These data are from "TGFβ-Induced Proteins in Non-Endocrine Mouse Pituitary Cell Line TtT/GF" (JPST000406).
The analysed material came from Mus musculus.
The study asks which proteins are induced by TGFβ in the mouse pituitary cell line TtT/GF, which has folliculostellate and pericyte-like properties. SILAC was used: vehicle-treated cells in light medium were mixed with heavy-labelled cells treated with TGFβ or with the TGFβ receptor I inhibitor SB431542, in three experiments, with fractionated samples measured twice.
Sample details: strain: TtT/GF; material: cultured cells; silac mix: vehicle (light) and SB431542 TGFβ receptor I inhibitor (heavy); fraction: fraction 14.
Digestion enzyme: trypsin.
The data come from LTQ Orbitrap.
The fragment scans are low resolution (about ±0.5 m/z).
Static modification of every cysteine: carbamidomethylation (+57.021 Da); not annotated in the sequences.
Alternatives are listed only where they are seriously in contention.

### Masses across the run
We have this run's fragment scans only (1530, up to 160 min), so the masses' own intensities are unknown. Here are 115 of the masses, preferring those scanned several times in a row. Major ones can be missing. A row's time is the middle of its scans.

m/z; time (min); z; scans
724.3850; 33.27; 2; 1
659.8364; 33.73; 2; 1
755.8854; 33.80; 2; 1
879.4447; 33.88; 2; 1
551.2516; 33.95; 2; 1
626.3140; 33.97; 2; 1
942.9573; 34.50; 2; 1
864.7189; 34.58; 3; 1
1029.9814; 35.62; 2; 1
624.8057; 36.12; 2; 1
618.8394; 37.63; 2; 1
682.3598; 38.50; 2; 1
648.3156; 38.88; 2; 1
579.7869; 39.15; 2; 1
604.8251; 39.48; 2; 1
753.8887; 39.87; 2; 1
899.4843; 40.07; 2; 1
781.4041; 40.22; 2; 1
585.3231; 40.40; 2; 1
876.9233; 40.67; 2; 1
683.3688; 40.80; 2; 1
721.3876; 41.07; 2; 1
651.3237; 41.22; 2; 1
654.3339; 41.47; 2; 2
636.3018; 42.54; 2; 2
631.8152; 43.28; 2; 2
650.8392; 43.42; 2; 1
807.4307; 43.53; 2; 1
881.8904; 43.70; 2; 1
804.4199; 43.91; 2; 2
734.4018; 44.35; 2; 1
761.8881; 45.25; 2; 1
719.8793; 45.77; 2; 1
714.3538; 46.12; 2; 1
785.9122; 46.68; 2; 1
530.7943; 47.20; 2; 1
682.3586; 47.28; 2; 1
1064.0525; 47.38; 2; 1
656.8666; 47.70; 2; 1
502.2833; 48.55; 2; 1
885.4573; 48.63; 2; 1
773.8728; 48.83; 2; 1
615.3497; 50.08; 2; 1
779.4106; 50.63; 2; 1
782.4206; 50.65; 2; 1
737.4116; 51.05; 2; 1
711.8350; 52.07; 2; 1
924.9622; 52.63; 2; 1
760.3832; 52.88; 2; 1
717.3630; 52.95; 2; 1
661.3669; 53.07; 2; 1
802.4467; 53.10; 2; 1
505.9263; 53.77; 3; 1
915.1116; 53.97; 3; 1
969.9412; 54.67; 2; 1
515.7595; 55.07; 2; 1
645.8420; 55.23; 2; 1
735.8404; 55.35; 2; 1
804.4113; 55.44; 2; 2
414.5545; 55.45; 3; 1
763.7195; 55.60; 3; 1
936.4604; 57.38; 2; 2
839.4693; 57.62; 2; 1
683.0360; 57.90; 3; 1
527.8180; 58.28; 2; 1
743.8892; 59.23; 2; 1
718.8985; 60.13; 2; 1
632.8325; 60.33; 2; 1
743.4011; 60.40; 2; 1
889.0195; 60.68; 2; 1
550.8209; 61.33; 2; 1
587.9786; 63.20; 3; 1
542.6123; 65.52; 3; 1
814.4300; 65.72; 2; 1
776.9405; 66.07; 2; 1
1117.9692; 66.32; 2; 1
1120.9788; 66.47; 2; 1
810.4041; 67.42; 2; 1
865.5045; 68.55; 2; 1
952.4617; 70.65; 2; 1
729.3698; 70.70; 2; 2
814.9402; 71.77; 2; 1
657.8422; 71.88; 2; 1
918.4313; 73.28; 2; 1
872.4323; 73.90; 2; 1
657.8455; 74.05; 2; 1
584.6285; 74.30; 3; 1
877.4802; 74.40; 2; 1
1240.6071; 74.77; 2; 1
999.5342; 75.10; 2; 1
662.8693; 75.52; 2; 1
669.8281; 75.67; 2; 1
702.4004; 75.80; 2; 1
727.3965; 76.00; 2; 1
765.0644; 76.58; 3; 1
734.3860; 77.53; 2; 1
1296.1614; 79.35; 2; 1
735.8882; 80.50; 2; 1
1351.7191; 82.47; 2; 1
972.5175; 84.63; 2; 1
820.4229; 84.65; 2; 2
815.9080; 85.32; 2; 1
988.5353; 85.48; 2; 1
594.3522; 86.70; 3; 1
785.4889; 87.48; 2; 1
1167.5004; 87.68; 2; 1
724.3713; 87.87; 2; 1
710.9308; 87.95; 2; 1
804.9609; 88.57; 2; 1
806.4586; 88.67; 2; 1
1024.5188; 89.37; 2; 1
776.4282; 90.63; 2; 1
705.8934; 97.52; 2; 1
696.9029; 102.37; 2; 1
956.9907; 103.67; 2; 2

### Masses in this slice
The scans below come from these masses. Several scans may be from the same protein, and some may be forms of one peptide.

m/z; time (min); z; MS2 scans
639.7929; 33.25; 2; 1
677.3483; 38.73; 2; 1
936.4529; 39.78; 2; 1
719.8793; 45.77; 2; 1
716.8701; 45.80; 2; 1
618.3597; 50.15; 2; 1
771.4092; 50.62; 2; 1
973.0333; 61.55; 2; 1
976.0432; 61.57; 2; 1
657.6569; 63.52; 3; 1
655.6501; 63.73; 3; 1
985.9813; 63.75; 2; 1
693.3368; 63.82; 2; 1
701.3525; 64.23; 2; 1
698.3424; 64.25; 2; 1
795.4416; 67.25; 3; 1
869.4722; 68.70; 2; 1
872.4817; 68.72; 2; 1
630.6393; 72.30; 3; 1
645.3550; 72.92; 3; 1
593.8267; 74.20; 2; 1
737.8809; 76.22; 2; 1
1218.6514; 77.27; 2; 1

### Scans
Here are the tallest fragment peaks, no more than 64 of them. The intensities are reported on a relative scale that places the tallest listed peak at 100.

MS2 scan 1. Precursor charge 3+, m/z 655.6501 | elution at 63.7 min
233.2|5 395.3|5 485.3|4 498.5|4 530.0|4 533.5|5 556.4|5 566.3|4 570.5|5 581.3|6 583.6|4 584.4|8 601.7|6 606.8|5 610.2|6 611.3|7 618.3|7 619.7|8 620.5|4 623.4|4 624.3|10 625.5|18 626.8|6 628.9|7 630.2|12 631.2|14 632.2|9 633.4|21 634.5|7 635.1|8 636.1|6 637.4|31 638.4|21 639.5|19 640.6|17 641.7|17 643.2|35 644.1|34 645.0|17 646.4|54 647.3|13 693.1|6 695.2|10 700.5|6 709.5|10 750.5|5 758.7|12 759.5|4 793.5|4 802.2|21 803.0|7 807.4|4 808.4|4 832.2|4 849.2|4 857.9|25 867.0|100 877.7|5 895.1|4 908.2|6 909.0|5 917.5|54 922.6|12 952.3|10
Leading candidate: MTESVQSHIGSLNWGYR, probability 99%
Protein: Thioredoxin reductase 1, cytoplasmic (Txnrd1, Q9JMH6)
Peak annotations:
| m/z | ion |
|---|---|
| 233.2 | b2 |
| 395.3 | y3 |
| 533.5 | y9++ |
| 581.3 | y4 |
| 693.1 | b13++ |
| 695.2 | y5 |
| 709.5 | y12++ |
| 802.2 | y14++ |
| 867.0 | y15++ |
| 917.5 | y16++ |
| 952.3 | y8 |

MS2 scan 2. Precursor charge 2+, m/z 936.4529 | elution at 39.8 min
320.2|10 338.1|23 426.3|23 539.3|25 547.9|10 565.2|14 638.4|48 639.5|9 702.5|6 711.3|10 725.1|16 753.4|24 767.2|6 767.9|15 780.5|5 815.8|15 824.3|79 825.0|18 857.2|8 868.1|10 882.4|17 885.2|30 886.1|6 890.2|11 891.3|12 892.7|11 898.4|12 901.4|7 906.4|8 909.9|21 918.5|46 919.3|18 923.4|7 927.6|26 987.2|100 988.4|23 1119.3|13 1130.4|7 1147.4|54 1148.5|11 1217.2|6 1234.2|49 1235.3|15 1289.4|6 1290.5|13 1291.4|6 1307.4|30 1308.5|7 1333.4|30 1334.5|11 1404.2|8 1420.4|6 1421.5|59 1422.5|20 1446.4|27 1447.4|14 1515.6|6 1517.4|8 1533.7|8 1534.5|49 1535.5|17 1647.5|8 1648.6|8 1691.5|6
Leading candidate: SHLLNCCPHDVLSGTR[Label:13C(6)], probability 99%
Protein: Putative RNA-binding protein Luc7-like 2 (Luc7l2, Q7TNC4)
Peak annotations:
| m/z | ion |
|---|---|
| 338.1 | b3 |
| 426.3 | y4 |
| 539.3 | y5 |
| 565.2 | b5 |
| 638.4 | y6 |
| 639.5 | y6 iso1 |
| 711.3 | y12++ |
| 725.1 | b6 |
| 753.4 | y7 |
| 767.2 | b13++ |
| 767.9 | y13++ |
| 824.3 | y14++ |
| 857.2 | a7 |
| 868.1 | b7-NH3 |
| 885.2 | b7 |
| 886.1 | b7 iso1 |
| 890.2 | y8 |
| 892.7 | y15++ |
| 927.6 | precursor-H2O++ |
| 987.2 | y9 |
| 988.4 | y9 iso1 |
| 1119.3 | b9 |
| 1130.4 | y10-NH3 |
| 1147.4 | y10 |
| 1148.5 | y10 iso1 |
| 1217.2 | b10-NH3 |
| 1234.2 | b10 |
| 1235.3 | b10 iso1 |
| 1289.4 | y11-H2O |
| 1290.5 | y11-NH3 |
| 1291.4 | y11-NH3 iso1 |
| 1307.4 | y11 |
| 1308.5 | y11 iso1 |
| 1333.4 | b11 |
| 1334.5 | b11 iso1 |
| 1421.5 | y12 |
| 1422.5 | y12 iso1 |
| 1446.4 | b12 |
| 1447.4 | b12 iso1 |
| 1515.6 | b13-H2O |
| 1533.7 | b13 |
| 1534.5 | y13 |
| 1535.5 | y13 iso1 |
| 1647.5 | y14 |
| 1648.6 | y14 iso1 |
| 1691.5 | b15 |

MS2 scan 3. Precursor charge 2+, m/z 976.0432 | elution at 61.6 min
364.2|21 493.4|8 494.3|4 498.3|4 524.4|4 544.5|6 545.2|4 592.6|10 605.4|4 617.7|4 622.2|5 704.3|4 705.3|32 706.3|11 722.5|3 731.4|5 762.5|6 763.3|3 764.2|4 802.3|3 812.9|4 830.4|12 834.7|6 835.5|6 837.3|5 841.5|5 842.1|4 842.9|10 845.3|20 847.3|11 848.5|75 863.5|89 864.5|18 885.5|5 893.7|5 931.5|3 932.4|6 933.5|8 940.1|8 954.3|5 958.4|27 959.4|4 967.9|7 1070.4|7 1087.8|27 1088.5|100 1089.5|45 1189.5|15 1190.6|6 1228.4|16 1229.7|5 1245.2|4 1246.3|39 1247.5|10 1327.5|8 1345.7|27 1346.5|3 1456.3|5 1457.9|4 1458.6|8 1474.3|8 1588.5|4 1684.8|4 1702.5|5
Leading candidate: LHIIEVGTPPTGNQPFPK[Label:13C(6)], probability 90%
Protein: Clathrin heavy chain 1 (Cltc, Q68FD5)
Peak annotations:
| m/z | ion |
|---|---|
| 364.2 | b3 |
| 605.4 | y5-NH3 |
| 622.2 | y5 |
| 705.3 | b6 |
| 706.3 | b6 iso1 |
| 762.5 | b7 |
| 763.3 | b7 iso1 |
| 845.3 | b8-H2O |
| 863.5 | b8 |
| 864.5 | b8 iso1 |
| 932.4 | a9 |
| 1070.4 | y10-H2O |
| 1088.5 | y10 |
| 1089.5 | y10 iso1 |
| 1189.5 | y11 |
| 1190.6 | y11 iso1 |
| 1228.4 | y12-H2O |
| 1246.3 | y12 |
| 1345.7 | y13 |
| 1346.5 | y13 iso1 |
| 1684.8 | b16-NH3 |

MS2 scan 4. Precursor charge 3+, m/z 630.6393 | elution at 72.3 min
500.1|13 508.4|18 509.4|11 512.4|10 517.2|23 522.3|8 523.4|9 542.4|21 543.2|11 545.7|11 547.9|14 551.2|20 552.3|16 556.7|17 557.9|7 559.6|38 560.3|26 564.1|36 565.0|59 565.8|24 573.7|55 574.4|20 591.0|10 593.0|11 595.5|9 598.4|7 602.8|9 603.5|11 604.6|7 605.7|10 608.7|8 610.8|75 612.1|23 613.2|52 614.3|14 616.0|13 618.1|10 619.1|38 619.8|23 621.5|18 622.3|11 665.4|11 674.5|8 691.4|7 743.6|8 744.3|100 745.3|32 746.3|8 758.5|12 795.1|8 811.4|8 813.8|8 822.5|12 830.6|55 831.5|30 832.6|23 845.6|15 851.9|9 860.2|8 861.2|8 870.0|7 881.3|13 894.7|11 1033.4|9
Leading candidate: TECNHYNNIMALYLK[Label:13C(6)], probability 98%
Protein: DNA damage-binding protein 1 (Ddb1, Q3U1J4)
Peak annotations:
| m/z | ion |
|---|---|
| 517.2 | b8++ |
| 542.4 | y4 |
| 573.7 | b9++ |
| 613.2 | y5 |
| 614.3 | y5 iso1 |
| 744.3 | y6 |
| 745.3 | y6 iso1 |
| 830.6 | y13++ |
| 1033.4 | b8 |

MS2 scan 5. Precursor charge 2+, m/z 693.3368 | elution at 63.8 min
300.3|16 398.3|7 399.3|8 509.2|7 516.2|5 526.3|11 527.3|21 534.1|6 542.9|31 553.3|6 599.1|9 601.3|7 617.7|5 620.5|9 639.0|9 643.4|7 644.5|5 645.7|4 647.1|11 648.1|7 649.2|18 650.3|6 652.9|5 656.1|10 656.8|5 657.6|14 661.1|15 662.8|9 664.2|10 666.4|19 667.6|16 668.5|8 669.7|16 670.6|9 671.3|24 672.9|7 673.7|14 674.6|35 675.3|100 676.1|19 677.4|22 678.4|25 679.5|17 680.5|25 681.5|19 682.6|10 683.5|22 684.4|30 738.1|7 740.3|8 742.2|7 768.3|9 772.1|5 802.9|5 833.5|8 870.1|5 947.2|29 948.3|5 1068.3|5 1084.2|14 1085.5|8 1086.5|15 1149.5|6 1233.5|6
Leading candidate: STLHNWMSEFK[Label:13C(6)], probability 99%
Protein: SWI/SNF-related matrix-associated actin-dependent regulator of chromatin subfamily A member 5 (Smarca5, Q91ZW3)
Peak annotations:
| m/z | ion |
|---|---|
| 300.3 | y2 |
| 516.2 | y4 |
| 542.9 | y8++ |
| 553.3 | b5 |
| 647.1 | y5 |
| 684.4 | precursor-H2O++ |
| 833.5 | y6 |
| 947.2 | y7 |
| 948.3 | y7 iso1 |
| 1068.3 | b9-H2O |
| 1084.2 | y8 |
| 1086.5 | b9 |
| 1233.5 | b10 |

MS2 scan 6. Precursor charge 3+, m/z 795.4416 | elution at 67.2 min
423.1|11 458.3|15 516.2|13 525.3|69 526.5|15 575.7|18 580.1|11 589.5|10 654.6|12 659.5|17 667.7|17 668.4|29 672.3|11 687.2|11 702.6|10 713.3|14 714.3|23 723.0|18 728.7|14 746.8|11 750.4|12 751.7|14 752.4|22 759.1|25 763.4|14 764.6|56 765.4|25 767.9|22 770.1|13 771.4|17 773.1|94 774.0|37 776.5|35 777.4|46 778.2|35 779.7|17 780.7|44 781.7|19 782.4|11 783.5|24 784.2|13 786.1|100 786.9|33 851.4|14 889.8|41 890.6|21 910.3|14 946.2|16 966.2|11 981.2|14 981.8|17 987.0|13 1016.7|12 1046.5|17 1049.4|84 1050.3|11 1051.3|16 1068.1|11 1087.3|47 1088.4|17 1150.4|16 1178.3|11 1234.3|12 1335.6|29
Leading candidate: YVIHTVGPIAVGQPTASQAAELR[Label:13C(6)], probability 99%
Protein: ADP-ribose glycohydrolase MACROD1 (Macrod1, Q922B1)
Peak annotations:
| m/z | ion |
|---|---|
| 423.1 | y3 |
| 525.3 | y10++ |
| 575.7 | b11++ |
| 589.5 | y11++ |
| 668.4 | b13++ |
| 713.3 | b6 |
| 851.4 | y8 |
| 910.3 | b18++ |
| 946.2 | b19++ |
| 1049.4 | y10 |
| 1050.3 | y10 iso1 |
| 1051.3 | b10 |
| 1150.4 | b11 |
| 1335.6 | b13 |

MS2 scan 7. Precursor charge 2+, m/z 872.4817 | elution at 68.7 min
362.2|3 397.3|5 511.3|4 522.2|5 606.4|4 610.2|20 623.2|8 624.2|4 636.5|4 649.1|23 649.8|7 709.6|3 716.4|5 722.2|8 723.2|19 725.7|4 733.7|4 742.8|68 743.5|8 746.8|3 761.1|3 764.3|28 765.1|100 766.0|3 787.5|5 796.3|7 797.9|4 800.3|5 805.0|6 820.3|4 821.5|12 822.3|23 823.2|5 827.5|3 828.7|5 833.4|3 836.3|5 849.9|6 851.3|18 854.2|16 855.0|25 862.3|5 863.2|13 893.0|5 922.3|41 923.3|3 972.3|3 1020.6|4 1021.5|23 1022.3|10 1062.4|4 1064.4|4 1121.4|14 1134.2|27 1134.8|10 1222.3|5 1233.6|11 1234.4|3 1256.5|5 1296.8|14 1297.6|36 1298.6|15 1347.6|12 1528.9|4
Leading candidate: MQHNVLVAEVTQQLK[Label:13C(6)], probability 99%
Protein: Cullin-3 (Cul3, Q9JLV5)
Peak annotations:
| m/z | ion |
|---|---|
| 522.2 | y4 |
| 610.2 | b5 |
| 623.2 | y5 |
| 624.2 | y5 iso1 |
| 722.2 | y6 |
| 723.2 | b6 |
| 742.8 | y13++ |
| 822.3 | b7 |
| 823.2 | b7 iso1 |
| 833.4 | y7-H2O |
| 851.3 | y7 |
| 863.2 | precursor-H2O++ |
| 922.3 | y8 |
| 923.3 | y8 iso1 |
| 1021.5 | y9 |
| 1121.4 | b10 |
| 1134.8 | y10 |
| 1222.3 | b11 |
| 1233.6 | y11 |
| 1234.4 | y11 iso1 |
| 1347.6 | y12 |

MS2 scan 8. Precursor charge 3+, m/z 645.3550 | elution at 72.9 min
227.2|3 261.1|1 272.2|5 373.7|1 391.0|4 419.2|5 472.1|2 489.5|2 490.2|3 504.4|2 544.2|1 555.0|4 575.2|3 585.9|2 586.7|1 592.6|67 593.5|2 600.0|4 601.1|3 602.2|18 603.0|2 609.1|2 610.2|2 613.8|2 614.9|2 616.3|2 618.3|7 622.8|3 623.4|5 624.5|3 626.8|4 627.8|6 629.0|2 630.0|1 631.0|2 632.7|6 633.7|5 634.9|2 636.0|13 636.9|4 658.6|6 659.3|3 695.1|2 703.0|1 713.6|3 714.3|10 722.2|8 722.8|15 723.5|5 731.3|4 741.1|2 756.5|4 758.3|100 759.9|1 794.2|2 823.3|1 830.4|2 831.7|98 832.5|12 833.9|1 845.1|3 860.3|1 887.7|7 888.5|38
Leading candidate: SALFAQINQGESITHALK[Label:13C(6)], probability 90%
Protein: Adenylyl cyclase-associated protein 1 (Cap1, P40124)
Peak annotations:
| m/z | ion |
|---|---|
| 272.2 | b3 |
| 419.2 | b4 |
| 490.2 | b5 |
| 575.2 | y5 |
| 592.6 | y16+++ |
| 602.2 | y11++ |
| 618.3 | b6 |
| 714.3 | b7-NH3 or y13-NH3++ |
| 722.8 | y13++ |
| 731.3 | b7 |
| 758.3 | y14++ |
| 831.7 | y15++ |
| 888.5 | y16++ |

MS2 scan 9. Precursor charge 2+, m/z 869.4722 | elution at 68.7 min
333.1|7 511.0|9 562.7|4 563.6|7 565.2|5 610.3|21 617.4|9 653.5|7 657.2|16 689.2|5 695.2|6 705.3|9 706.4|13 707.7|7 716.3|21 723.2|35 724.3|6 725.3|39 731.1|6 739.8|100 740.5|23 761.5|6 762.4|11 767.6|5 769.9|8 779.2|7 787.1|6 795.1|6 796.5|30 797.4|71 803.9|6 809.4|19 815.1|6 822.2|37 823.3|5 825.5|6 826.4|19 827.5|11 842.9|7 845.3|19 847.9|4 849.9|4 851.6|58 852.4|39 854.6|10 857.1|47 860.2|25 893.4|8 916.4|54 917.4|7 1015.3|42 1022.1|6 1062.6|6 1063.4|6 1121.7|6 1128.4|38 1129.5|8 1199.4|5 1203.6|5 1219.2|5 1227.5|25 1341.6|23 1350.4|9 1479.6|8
Relative to scan 7, this peptide measures about 6.02 Da lighter. Shared peaks include scan 7's b5, b6 and b7. Shifted by that mass: that scan's y5 to 617.4, y6 to 716.3, y7 to 845.3, y8 to 916.4, y9 to 1015.3.
Leading candidate: MQHNVLVAEVTQQLK, probability 99%
Protein: Cullin-3 (Cul3, Q9JLV5)
Peak annotations:
| m/z | ion |
|---|---|
| 511.0 | b4 |
| 610.3 | b5 |
| 617.4 | y5 |
| 695.2 | a6 |
| 705.3 | b6-H2O |
| 716.3 | y6 |
| 723.2 | b6 |
| 724.3 | b6 iso1 |
| 739.8 | y13++ or b13++ |
| 796.5 | b14++ |
| 803.9 | y14++ |
| 822.2 | b7 |
| 823.3 | b7 iso1 |
| 845.3 | y7 |
| 860.2 | precursor-H2O++ |
| 893.4 | b8 |
| 916.4 | y8 |
| 917.4 | y8 iso1 |
| 1015.3 | y9 |
| 1128.4 | y10 |
| 1129.5 | y10 iso1 |
| 1227.5 | y11 |
| 1341.6 | y12 |

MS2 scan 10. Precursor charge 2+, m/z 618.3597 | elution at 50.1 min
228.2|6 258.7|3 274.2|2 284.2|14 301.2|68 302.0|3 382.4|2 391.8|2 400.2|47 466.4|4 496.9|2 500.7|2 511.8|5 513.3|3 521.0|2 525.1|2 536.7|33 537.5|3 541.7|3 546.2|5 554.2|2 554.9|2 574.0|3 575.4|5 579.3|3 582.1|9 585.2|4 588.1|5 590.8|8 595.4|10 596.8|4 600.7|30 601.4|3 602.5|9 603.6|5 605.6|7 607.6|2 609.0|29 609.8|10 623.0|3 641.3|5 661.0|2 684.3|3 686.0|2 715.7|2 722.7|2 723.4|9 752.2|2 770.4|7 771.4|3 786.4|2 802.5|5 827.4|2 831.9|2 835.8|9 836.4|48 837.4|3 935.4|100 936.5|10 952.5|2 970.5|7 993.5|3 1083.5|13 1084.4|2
Leading candidate: YHVLQESLIK[Label:13C(6)], probability 99%
Protein: Myotubularin-related protein 9 (Mtmr9, Q9Z2D0)
Peak annotations:
| m/z | ion |
|---|---|
| 284.2 | b2-NH3 |
| 301.2 | b2 |
| 400.2 | b3 |
| 466.4 | y4 |
| 513.3 | b4 |
| 536.7 | y9++ |
| 595.4 | y5 |
| 609.0 | precursor-H2O++ |
| 641.3 | b5 |
| 723.4 | y6 |
| 770.4 | b6 |
| 771.4 | b6 iso1 |
| 836.4 | y7 |
| 837.4 | y7 iso1 |
| 935.4 | y8 |
| 936.5 | y8 iso1 |
| 952.5 | b8-H2O |
| 970.5 | b8 |
| 1083.5 | b9 |
| 1084.4 | b9 iso1 |

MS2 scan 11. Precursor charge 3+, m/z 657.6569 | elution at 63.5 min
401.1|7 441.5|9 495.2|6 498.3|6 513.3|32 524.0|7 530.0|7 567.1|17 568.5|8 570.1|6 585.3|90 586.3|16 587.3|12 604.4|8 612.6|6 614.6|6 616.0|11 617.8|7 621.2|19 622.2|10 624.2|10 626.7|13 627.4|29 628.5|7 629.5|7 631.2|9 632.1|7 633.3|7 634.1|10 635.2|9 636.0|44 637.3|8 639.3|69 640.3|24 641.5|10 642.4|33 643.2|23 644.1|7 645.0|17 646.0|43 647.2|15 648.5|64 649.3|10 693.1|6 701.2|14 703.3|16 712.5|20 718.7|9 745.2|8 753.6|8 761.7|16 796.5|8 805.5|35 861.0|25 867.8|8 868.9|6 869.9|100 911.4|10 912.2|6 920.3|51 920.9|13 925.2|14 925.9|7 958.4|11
Against scan 1, this peptide measures about 6.02 Da heavier. Shared peaks include scan 1's b13++. Moved by the same mass, divided by the ion's charge: that scan's y3 to 401.1, y5 to 701.2, y8 to 958.4, y12++ to 712.5, y14++ to 805.5.
Leading candidate: MTESVQSHIGSLNWGYR[Label:13C(6)], probability 99%
Protein: Thioredoxin reductase 1, cytoplasmic (Txnrd1, Q9JMH6)
Peak annotations:
| m/z | ion |
|---|---|
| 401.1 | y3 |
| 636.0 | b12++ |
| 648.5 | y11++ |
| 693.1 | b13++ |
| 701.2 | y5 |
| 712.5 | y12++ |
| 805.5 | y14++ |
| 869.9 | y15++ |
| 920.3 | y16++ |
| 958.4 | y8 |

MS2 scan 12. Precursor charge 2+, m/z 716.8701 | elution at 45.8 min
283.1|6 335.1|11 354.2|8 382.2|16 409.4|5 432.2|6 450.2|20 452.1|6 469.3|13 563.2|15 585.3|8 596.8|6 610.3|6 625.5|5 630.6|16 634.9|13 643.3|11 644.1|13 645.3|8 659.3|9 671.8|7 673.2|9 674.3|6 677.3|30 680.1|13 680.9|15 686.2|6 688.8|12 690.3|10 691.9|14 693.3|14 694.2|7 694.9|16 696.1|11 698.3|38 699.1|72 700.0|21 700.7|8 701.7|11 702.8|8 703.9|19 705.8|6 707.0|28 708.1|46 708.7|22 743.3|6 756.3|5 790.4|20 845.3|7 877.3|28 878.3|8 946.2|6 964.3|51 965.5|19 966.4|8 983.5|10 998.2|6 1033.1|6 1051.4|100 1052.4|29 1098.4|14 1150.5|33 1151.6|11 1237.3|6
Leading candidate: GPQVSSSLNLDTSK, probability 99%
Protein: AHNAK nucleoprotein (Ahnak, E9Q616)
Peak annotations:
| m/z | ion |
|---|---|
| 283.1 | b3 |
| 335.1 | y3 |
| 354.2 | a4 |
| 382.2 | b4 |
| 432.2 | y4-H2O |
| 450.2 | y4 |
| 452.1 | b5-NH3 |
| 469.3 | b5 |
| 563.2 | y5 |
| 643.3 | b7 |
| 659.3 | y6-H2O |
| 677.3 | y6 |
| 708.1 | precursor-H2O++ |
| 756.3 | b8 |
| 790.4 | y7 |
| 877.3 | y8 |
| 878.3 | y8 iso1 |
| 946.2 | y9-H2O |
| 964.3 | y9 |
| 965.5 | y9 iso1 |
| 983.5 | b10 |
| 1051.4 | y10 |
| 1052.4 | y10 iso1 |
| 1098.4 | b11 |
| 1150.5 | y11 |
| 1151.6 | y11 iso1 |

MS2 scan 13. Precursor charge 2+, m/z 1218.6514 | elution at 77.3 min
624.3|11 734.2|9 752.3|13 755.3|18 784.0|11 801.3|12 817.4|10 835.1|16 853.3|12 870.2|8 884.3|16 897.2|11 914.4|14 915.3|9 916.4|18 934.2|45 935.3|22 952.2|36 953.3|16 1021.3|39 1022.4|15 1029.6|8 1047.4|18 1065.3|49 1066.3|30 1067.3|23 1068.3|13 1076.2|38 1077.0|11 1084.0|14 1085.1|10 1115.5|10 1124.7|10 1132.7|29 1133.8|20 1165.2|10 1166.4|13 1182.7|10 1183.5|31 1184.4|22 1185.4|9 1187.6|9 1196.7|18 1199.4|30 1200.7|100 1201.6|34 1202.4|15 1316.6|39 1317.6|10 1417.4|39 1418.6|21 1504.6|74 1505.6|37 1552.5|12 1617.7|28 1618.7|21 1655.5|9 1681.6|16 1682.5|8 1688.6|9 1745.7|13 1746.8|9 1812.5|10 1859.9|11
Leading candidate: TAIGSFNGALSTVPVHEMGTTVIK[Label:13C(6)], probability 99%
Protein: Acetyl-CoA acetyltransferase, cytosolic (Acat2, Q8CAY6)
Peak annotations:
| m/z | ion |
|---|---|
| 624.3 | y6 |
| 755.3 | y7 |
| 801.3 | b9-H2O |
| 884.3 | y8 |
| 914.4 | b10-H2O |
| 1021.3 | y9 |
| 1022.4 | y9 iso1 |
| 1047.4 | y20++ |
| 1076.2 | y21++ |
| 1132.7 | y22++ |
| 1199.4 | y11-H2O |
| 1316.6 | y12 |
| 1317.6 | y12 iso1 |
| 1417.4 | y13 |
| 1418.6 | y13 iso1 |
| 1504.6 | y14 |
| 1505.6 | y14 iso1 |
| 1552.5 | b16 |
| 1617.7 | y15 |
| 1618.7 | y15 iso1 |
| 1681.6 | b17 |
| 1682.5 | b17 iso1 |
| 1688.6 | y16 |
| 1745.7 | y17 |
| 1746.8 | y17 iso1 |
| 1859.9 | y18 |

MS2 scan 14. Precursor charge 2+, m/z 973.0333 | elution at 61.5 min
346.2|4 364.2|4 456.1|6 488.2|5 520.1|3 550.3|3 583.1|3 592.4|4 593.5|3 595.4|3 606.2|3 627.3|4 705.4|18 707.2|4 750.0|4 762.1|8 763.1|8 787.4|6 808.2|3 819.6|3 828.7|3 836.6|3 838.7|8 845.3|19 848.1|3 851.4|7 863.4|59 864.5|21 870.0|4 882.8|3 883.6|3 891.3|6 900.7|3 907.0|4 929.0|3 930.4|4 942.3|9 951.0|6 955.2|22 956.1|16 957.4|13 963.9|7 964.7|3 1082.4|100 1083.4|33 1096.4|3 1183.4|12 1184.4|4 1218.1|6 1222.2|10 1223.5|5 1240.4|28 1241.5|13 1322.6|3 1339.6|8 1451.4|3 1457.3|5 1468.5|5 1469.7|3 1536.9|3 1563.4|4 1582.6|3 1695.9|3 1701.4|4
Against scan 3, the neutral mass is about 6.02 Da lighter. The peaks in common include that scan's b3, b6 and b8. Shifted by that mass: scan 3's y10 to 1082.4, y11 to 1183.4, y12 to 1240.4, y13 to 1339.6.
Leading candidate: LHIIEVGTPPTGNQPFPK, probability 99%
Protein: Clathrin heavy chain 1 (Cltc, Q68FD5)
Peak annotations:
| m/z | ion |
|---|---|
| 346.2 | b3-H2O |
| 364.2 | b3 |
| 488.2 | y4 |
| 592.4 | y11++ |
| 606.2 | b5 |
| 705.4 | b6 |
| 787.4 | y7 |
| 845.3 | b8-H2O |
| 863.4 | b8 |
| 864.5 | b8 iso1 |
| 942.3 | b9-H2O |
| 963.9 | precursor-H2O++ |
| 1082.4 | y10 |
| 1083.4 | y10 iso1 |
| 1183.4 | y11 |
| 1184.4 | y11 iso1 |
| 1223.5 | y12-NH3 |
| 1240.4 | y12 |
| 1241.5 | y12 iso1 |
| 1322.6 | y13-NH3 |
| 1339.6 | y13 |
| 1468.5 | y14 |

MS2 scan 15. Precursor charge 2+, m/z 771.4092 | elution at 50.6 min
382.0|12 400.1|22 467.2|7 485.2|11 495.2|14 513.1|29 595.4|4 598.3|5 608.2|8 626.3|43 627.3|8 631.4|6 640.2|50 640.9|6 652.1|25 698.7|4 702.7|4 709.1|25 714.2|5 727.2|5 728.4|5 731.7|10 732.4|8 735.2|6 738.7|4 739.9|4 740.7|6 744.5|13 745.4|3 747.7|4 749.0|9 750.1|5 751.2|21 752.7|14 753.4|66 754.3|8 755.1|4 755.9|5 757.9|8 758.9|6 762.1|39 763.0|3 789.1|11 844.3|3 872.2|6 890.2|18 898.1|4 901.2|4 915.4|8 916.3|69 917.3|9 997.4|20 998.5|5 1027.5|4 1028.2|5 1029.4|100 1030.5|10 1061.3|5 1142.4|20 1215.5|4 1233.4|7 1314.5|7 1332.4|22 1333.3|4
Leading candidate: FDHILYTGNTAVGK[Label:13C(6)], probability 99%
Protein: Aldehyde dehydrogenase family 3 member A2 (Aldh3a2, P47740)
Peak annotations:
| m/z | ion |
|---|---|
| 382.0 | b3-H2O |
| 400.1 | b3 |
| 485.2 | a4 |
| 495.2 | b4-H2O |
| 513.1 | b4 |
| 608.2 | b5-H2O |
| 626.3 | b5 |
| 627.3 | b5 iso1 |
| 640.2 | y12++ |
| 652.1 | y7 |
| 735.2 | y8-H2O |
| 753.4 | y8 |
| 754.3 | y8 iso1 |
| 762.1 | precursor-H2O++ |
| 789.1 | b6 |
| 872.2 | b7-H2O |
| 890.2 | b7 |
| 916.3 | y9 |
| 917.3 | y9 iso1 |
| 1029.4 | y10 |
| 1030.5 | y10 iso1 |
| 1061.3 | b9 |
| 1142.4 | y11 |
| 1215.5 | b11-H2O |
| 1233.4 | b11 |
| 1314.5 | b12-H2O |
| 1332.4 | b12 |
| 1333.3 | b12 iso1 |

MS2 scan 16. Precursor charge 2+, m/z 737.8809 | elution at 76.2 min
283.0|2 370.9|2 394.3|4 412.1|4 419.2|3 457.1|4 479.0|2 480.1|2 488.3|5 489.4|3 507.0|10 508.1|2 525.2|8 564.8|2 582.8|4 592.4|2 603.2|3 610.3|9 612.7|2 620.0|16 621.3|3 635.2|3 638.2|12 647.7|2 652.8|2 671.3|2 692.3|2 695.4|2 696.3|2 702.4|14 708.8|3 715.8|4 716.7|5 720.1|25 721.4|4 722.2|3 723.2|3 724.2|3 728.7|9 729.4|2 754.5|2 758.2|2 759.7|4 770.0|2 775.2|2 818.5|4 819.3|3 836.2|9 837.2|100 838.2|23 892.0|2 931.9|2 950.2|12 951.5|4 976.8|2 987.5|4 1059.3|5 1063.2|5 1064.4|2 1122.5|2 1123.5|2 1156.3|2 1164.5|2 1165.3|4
Leading candidate: FYTLIPHDFGMK[Label:13C(6)], probability 99%
Protein: Poly [ADP-ribose] polymerase 1 (Parp1, P11103)
Peak annotations:
| m/z | ion |
|---|---|
| 283.0 | a2 |
| 412.1 | b3 |
| 488.3 | y4 |
| 507.0 | b4-H2O |
| 508.1 | b4-H2O iso1 |
| 525.2 | b4 |
| 603.2 | y5 |
| 610.3 | a5 |
| 620.0 | b5-H2O |
| 638.2 | b5 |
| 722.2 | y6-H2O |
| 723.2 | y6-NH3 |
| 728.7 | precursor-H2O++ |
| 837.2 | y7 |
| 838.2 | y7 iso1 |
| 950.2 | y8 |
| 987.5 | b8 |
| 1164.5 | y10 |

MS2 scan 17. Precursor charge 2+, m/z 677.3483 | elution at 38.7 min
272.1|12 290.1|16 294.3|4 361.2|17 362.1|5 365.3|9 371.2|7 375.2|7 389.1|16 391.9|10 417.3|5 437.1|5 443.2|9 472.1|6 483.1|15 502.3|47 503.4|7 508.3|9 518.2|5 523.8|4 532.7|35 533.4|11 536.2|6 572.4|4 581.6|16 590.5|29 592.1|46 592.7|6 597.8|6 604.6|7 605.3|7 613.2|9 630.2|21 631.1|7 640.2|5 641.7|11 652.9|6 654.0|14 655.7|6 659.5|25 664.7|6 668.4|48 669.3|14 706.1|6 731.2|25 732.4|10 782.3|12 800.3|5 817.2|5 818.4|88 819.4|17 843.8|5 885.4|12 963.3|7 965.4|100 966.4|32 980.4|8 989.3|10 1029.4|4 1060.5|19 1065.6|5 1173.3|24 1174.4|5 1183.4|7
Leading candidate: SSDVFSTQHALR[Label:13C(6)], probability 99%
Protein: Chromosome-associated kinesin KIF4 (Kif4, P33174)
Peak annotations:
| m/z | ion |
|---|---|
| 272.1 | b3-H2O |
| 290.1 | b3 |
| 294.3 | y2 |
| 365.3 | y3 |
| 371.2 | b4-H2O |
| 389.1 | b4 |
| 483.1 | y8++ |
| 502.3 | y4 |
| 503.4 | y4 iso1 |
| 508.3 | a5 |
| 518.2 | b5-H2O |
| 532.7 | y9++ |
| 536.2 | b5 |
| 590.5 | y10++ |
| 605.3 | b6-H2O |
| 613.2 | y5-NH3 |
| 630.2 | y5 |
| 631.1 | y5 iso1 |
| 668.4 | precursor-H2O++ |
| 706.1 | b7-H2O |
| 731.2 | y6 |
| 732.4 | y6 iso1 |
| 800.3 | y7-H2O |
| 818.4 | y7 |
| 819.4 | y7 iso1 |
| 965.4 | y8 |
| 966.4 | y8 iso1 |
| 989.3 | b9 |
| 1060.5 | b10 |
| 1173.3 | b11 |
| 1174.4 | b11 iso1 |

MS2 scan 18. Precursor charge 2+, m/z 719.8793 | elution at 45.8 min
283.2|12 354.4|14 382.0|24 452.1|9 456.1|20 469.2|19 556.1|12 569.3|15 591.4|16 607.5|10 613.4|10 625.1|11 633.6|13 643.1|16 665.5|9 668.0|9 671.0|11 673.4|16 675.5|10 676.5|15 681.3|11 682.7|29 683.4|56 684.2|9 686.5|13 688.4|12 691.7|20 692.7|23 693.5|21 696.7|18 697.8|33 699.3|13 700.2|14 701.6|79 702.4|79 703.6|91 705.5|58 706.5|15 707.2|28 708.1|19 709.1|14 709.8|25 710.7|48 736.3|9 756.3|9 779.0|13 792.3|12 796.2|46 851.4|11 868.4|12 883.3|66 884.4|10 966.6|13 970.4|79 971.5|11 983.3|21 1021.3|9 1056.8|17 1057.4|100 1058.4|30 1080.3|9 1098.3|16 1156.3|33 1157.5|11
Against scan 12, the neutral mass is about 6.02 Da heavier. Recurring here: that scan's b4, b5, b7, b8, b10 and b11. Moved by the same mass: scan 12's y4 to 456.1, y5 to 569.3, y6 to 683.4, y7 to 796.2, y8 to 883.3.
Leading candidate: GPQVSSSLNLDTSK[Label:13C(6)], probability 99%
Protein: AHNAK nucleoprotein (Ahnak, E9Q616)
Peak annotations:
| m/z | ion |
|---|---|
| 382.0 | b4 |
| 452.1 | b5-NH3 |
| 456.1 | y4 |
| 469.2 | b5 |
| 556.1 | b6 |
| 569.3 | y5 |
| 625.1 | b7-H2O |
| 643.1 | b7 |
| 683.4 | y6 |
| 684.2 | y6 iso1 |
| 710.7 | precursor-H2O++ |
| 756.3 | b8 |
| 796.2 | y7 |
| 883.3 | y8 |
| 884.4 | y8 iso1 |
| 970.4 | y9 |
| 971.5 | y9 iso1 |
| 983.3 | b10 |
| 1057.4 | y10 |
| 1058.4 | y10 iso1 |
| 1098.3 | b11 |
| 1156.3 | y11 |
| 1157.5 | y11 iso1 |

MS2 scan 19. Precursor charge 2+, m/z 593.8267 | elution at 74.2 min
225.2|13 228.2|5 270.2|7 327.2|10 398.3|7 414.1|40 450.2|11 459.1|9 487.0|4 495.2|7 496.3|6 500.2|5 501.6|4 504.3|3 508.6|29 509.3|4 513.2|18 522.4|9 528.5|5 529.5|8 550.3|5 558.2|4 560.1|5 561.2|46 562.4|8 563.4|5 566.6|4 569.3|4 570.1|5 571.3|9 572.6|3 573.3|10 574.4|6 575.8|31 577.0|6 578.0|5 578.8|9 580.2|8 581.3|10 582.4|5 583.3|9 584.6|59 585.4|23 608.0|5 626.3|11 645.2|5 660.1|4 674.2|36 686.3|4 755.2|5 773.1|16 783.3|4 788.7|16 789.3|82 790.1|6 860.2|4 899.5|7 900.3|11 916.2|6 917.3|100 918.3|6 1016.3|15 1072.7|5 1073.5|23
Leading candidate: LGVQDLFSSSK[Label:13C(6)], probability 99%
Protein: Leukocyte elastase inhibitor A (Serpinb1a, Q9D154) (or a close relative)
Peak annotations:
| m/z | ion |
|---|---|
| 270.2 | b3 |
| 327.2 | y3 |
| 414.1 | y4 |
| 450.2 | y8-H2O++ |
| 459.1 | y8++ |
| 495.2 | b5-H2O |
| 508.6 | y9++ |
| 513.2 | b5 |
| 561.2 | y5 |
| 584.6 | precursor-H2O++ |
| 626.3 | b6 |
| 674.2 | y6 |
| 755.2 | b7-H2O |
| 789.3 | y7 |
| 790.1 | y7 iso1 |
| 900.3 | y8-NH3 |
| 917.3 | y8 |
| 918.3 | y8 iso1 |
| 1016.3 | y9 or b10-H2O |
| 1073.5 | y10 |

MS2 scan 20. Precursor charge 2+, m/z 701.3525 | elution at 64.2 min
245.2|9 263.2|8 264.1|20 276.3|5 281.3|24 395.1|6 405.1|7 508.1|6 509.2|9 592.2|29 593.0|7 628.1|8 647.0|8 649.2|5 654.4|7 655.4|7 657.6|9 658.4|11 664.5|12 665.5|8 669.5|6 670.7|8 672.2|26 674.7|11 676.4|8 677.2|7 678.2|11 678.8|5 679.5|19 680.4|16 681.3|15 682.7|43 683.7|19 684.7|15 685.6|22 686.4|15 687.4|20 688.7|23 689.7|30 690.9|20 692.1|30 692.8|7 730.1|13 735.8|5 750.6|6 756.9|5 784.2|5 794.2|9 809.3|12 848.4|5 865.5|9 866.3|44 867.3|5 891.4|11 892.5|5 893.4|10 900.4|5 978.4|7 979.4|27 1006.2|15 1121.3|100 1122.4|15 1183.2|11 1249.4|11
Leading candidate: SMGFIGHYLDQK[Label:13C(6)], probability 99%
Protein: ATP-citrate synthase (Acly, Q91V92)
Peak annotations:
| m/z | ion |
|---|---|
| 264.1 | y2-NH3 |
| 281.3 | y2 |
| 395.1 | a4 |
| 508.1 | a5 |
| 509.2 | y4 |
| 592.2 | y10++ |
| 672.2 | y5 |
| 692.1 | precursor-H2O++ |
| 730.1 | b7 |
| 809.3 | y6 |
| 848.4 | y7-H2O |
| 866.3 | y7 |
| 867.3 | y7 iso1 |
| 893.4 | b8 |
| 978.4 | a9 |
| 979.4 | y8 |
| 1006.2 | b9 |
| 1121.3 | b10 |
| 1122.4 | b10 iso1 |
| 1183.2 | y10 |
| 1249.4 | b11 |

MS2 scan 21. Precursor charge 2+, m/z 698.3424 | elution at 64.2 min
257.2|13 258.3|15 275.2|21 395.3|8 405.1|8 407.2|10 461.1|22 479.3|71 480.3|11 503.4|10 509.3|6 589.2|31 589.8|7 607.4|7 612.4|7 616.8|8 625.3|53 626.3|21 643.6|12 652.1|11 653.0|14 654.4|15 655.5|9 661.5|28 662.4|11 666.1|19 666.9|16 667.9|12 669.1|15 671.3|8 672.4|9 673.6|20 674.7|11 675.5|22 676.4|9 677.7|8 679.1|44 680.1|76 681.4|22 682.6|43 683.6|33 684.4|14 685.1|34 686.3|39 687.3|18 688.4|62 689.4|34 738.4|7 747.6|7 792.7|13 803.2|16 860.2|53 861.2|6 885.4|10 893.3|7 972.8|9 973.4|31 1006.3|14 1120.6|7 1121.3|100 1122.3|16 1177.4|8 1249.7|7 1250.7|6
Against scan 20, the neutral mass is about 6.02 Da lighter. Recurring here: that scan's b8, b9 and b10. Moved by the same mass: scan 20's y5 to 666.1, y6 to 803.2, y7 to 860.2, y8 to 973.4, y10 to 1177.4.
Leading candidate: SMGFIGHYLDQK, probability 99%
Protein: ATP-citrate synthase (Acly, Q91V92)
Peak annotations:
| m/z | ion |
|---|---|
| 405.1 | b4-H2O |
| 589.2 | y10++ |
| 625.3 | b11++ |
| 666.1 | y5 |
| 803.2 | y6 |
| 860.2 | y7 |
| 861.2 | y7 iso1 |
| 893.3 | b8 |
| 973.4 | y8 |
| 1006.3 | b9 |
| 1121.3 | b10 |
| 1122.3 | b10 iso1 |
| 1177.4 | y10 |

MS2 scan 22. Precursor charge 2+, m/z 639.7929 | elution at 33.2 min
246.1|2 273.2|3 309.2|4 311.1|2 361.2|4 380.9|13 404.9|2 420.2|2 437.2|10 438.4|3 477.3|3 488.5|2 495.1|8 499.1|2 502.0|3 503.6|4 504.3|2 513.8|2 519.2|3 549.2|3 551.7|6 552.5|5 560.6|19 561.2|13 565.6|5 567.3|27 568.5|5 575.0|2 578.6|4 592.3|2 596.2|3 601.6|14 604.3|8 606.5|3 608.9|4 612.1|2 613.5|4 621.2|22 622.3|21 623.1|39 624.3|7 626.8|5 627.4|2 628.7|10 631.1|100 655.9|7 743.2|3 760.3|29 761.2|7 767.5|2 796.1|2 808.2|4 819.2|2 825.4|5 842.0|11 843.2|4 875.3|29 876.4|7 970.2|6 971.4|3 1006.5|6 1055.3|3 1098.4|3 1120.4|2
Leading candidate: SANMDHWQQR[Label:13C(6)], probability 99%
Protein: Methionine adenosyltransferase 2 subunit beta (Mat2b, Q99LB6)
Peak annotations:
| m/z | ion |
|---|---|
| 273.2 | b3 |
| 309.2 | y2 |
| 380.9 | y5++ |
| 437.2 | y3 |
| 438.4 | y3 iso1 |
| 502.0 | b5-NH3 |
| 519.2 | b5 |
| 560.6 | y8++ |
| 596.2 | y9++ |
| 623.1 | y4 |
| 624.3 | y4 iso1 |
| 631.1 | precursor-H2O++ |
| 743.2 | y5-NH3 |
| 760.3 | y5 |
| 761.2 | y5 iso1 |
| 842.0 | b7 |
| 843.2 | b7 iso1 |
| 875.3 | y6 |
| 876.4 | y6 iso1 |
| 970.2 | b8 |
| 971.4 | b8 iso1 |
| 1006.5 | y7 |
| 1098.4 | b9 |

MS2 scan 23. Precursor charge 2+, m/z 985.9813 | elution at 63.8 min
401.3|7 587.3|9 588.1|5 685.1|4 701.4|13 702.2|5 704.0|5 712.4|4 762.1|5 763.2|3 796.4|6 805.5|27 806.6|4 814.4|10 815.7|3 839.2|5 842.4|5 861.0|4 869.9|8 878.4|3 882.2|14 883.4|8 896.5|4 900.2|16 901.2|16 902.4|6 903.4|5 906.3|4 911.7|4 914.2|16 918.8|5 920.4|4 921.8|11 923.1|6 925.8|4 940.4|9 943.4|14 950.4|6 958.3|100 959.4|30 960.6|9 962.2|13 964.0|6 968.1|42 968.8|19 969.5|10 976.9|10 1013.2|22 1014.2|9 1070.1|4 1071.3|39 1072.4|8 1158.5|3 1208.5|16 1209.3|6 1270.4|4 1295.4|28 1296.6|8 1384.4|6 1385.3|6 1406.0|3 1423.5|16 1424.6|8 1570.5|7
Same neutral mass as scan 11, at another charge and at about the same time. Shared peaks include scan 11's y8, y12++, y15++ and y16++.
Leading candidate: MTESVQSHIGSLNWGYR[Label:13C(6)], probability 99%
Protein: Thioredoxin reductase 1, cytoplasmic (Txnrd1, Q9JMH6)
Peak annotations:
| m/z | ion |
|---|---|
| 587.3 | y4 |
| 712.4 | y12++ |
| 814.4 | y6 or b15++ |
| 869.9 | y15++ |
| 882.2 | b8-H2O |
| 883.4 | b8-H2O iso1 |
| 900.2 | b8 |
| 901.2 | y7 |
| 920.4 | y16++ |
| 958.3 | y8 |
| 959.4 | y8 iso1 |
| 976.9 | precursor-H2O++ |
| 1013.2 | b9 |
| 1014.2 | b9 iso1 |
| 1071.3 | y9 |
| 1072.4 | y9 iso1 |
| 1208.5 | y10 |
| 1209.3 | y10 iso1 |
| 1270.4 | b12 |
| 1295.4 | y11 |
| 1296.6 | y11 iso1 |
| 1384.4 | b13 |
| 1423.5 | y12 |
| 1424.6 | y12 iso1 |
| 1570.5 | b14 |

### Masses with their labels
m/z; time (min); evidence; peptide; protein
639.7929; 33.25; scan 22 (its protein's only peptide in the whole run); SANMDHWQQR[Label:13C(6)]; Mat2b (rests on one peptide)
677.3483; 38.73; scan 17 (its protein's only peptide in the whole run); SSDVFSTQHALR[Label:13C(6)]; Kif4 (rests on one peptide)
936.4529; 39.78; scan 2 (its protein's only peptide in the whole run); SHLLNCCPHDVLSGTR[Label:13C(6)]; Luc7l2 (rests on one peptide)
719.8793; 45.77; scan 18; GPQVSSSLNLDTSK[Label:13C(6)]; Ahnak
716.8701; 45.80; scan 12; GPQVSSSLNLDTSK; Ahnak
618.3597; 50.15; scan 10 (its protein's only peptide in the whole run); YHVLQESLIK[Label:13C(6)]; Mtmr9 (rests on one peptide)
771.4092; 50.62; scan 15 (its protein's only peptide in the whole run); FDHILYTGNTAVGK[Label:13C(6)]; Aldh3a2 (rests on one peptide)
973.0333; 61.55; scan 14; LHIIEVGTPPTGNQPFPK; Cltc
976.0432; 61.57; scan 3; LHIIEVGTPPTGNQPFPK[Label:13C(6)]; Cltc
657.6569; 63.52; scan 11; MTESVQSHIGSLNWGYR[Label:13C(6)]; Txnrd1
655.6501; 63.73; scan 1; MTESVQSHIGSLNWGYR; Txnrd1
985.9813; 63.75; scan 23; MTESVQSHIGSLNWGYR[Label:13C(6)]; Txnrd1
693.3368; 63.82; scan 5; STLHNWMSEFK[Label:13C(6)]; Smarca5
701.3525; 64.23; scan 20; SMGFIGHYLDQK[Label:13C(6)]; Acly
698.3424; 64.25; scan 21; SMGFIGHYLDQK; Acly
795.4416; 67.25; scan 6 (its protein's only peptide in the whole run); YVIHTVGPIAVGQPTASQAAELR[Label:13C(6)]; Macrod1 (rests on one peptide)
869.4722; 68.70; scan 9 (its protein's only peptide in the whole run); MQHNVLVAEVTQQLK; Cul3 (rests on one peptide)
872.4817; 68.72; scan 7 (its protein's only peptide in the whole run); MQHNVLVAEVTQQLK[Label:13C(6)]; Cul3 (rests on one peptide)
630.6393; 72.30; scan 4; TECNHYNNIMALYLK[Label:13C(6)]; Ddb1
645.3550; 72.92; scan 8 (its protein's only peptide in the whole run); SALFAQINQGESITHALK[Label:13C(6)]; Cap1 (rests on one peptide)
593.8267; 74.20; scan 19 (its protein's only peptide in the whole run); LGVQDLFSSSK[Label:13C(6)]; Serpinb1a (or a close relative) (rests on one peptide)
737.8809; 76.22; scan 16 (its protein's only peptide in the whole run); FYTLIPHDFGMK[Label:13C(6)]; Parp1 (rests on one peptide)
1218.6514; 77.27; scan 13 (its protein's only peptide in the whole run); TAIGSFNGALSTVPVHEMGTTVIK[Label:13C(6)]; Acat2 (rests on one peptide)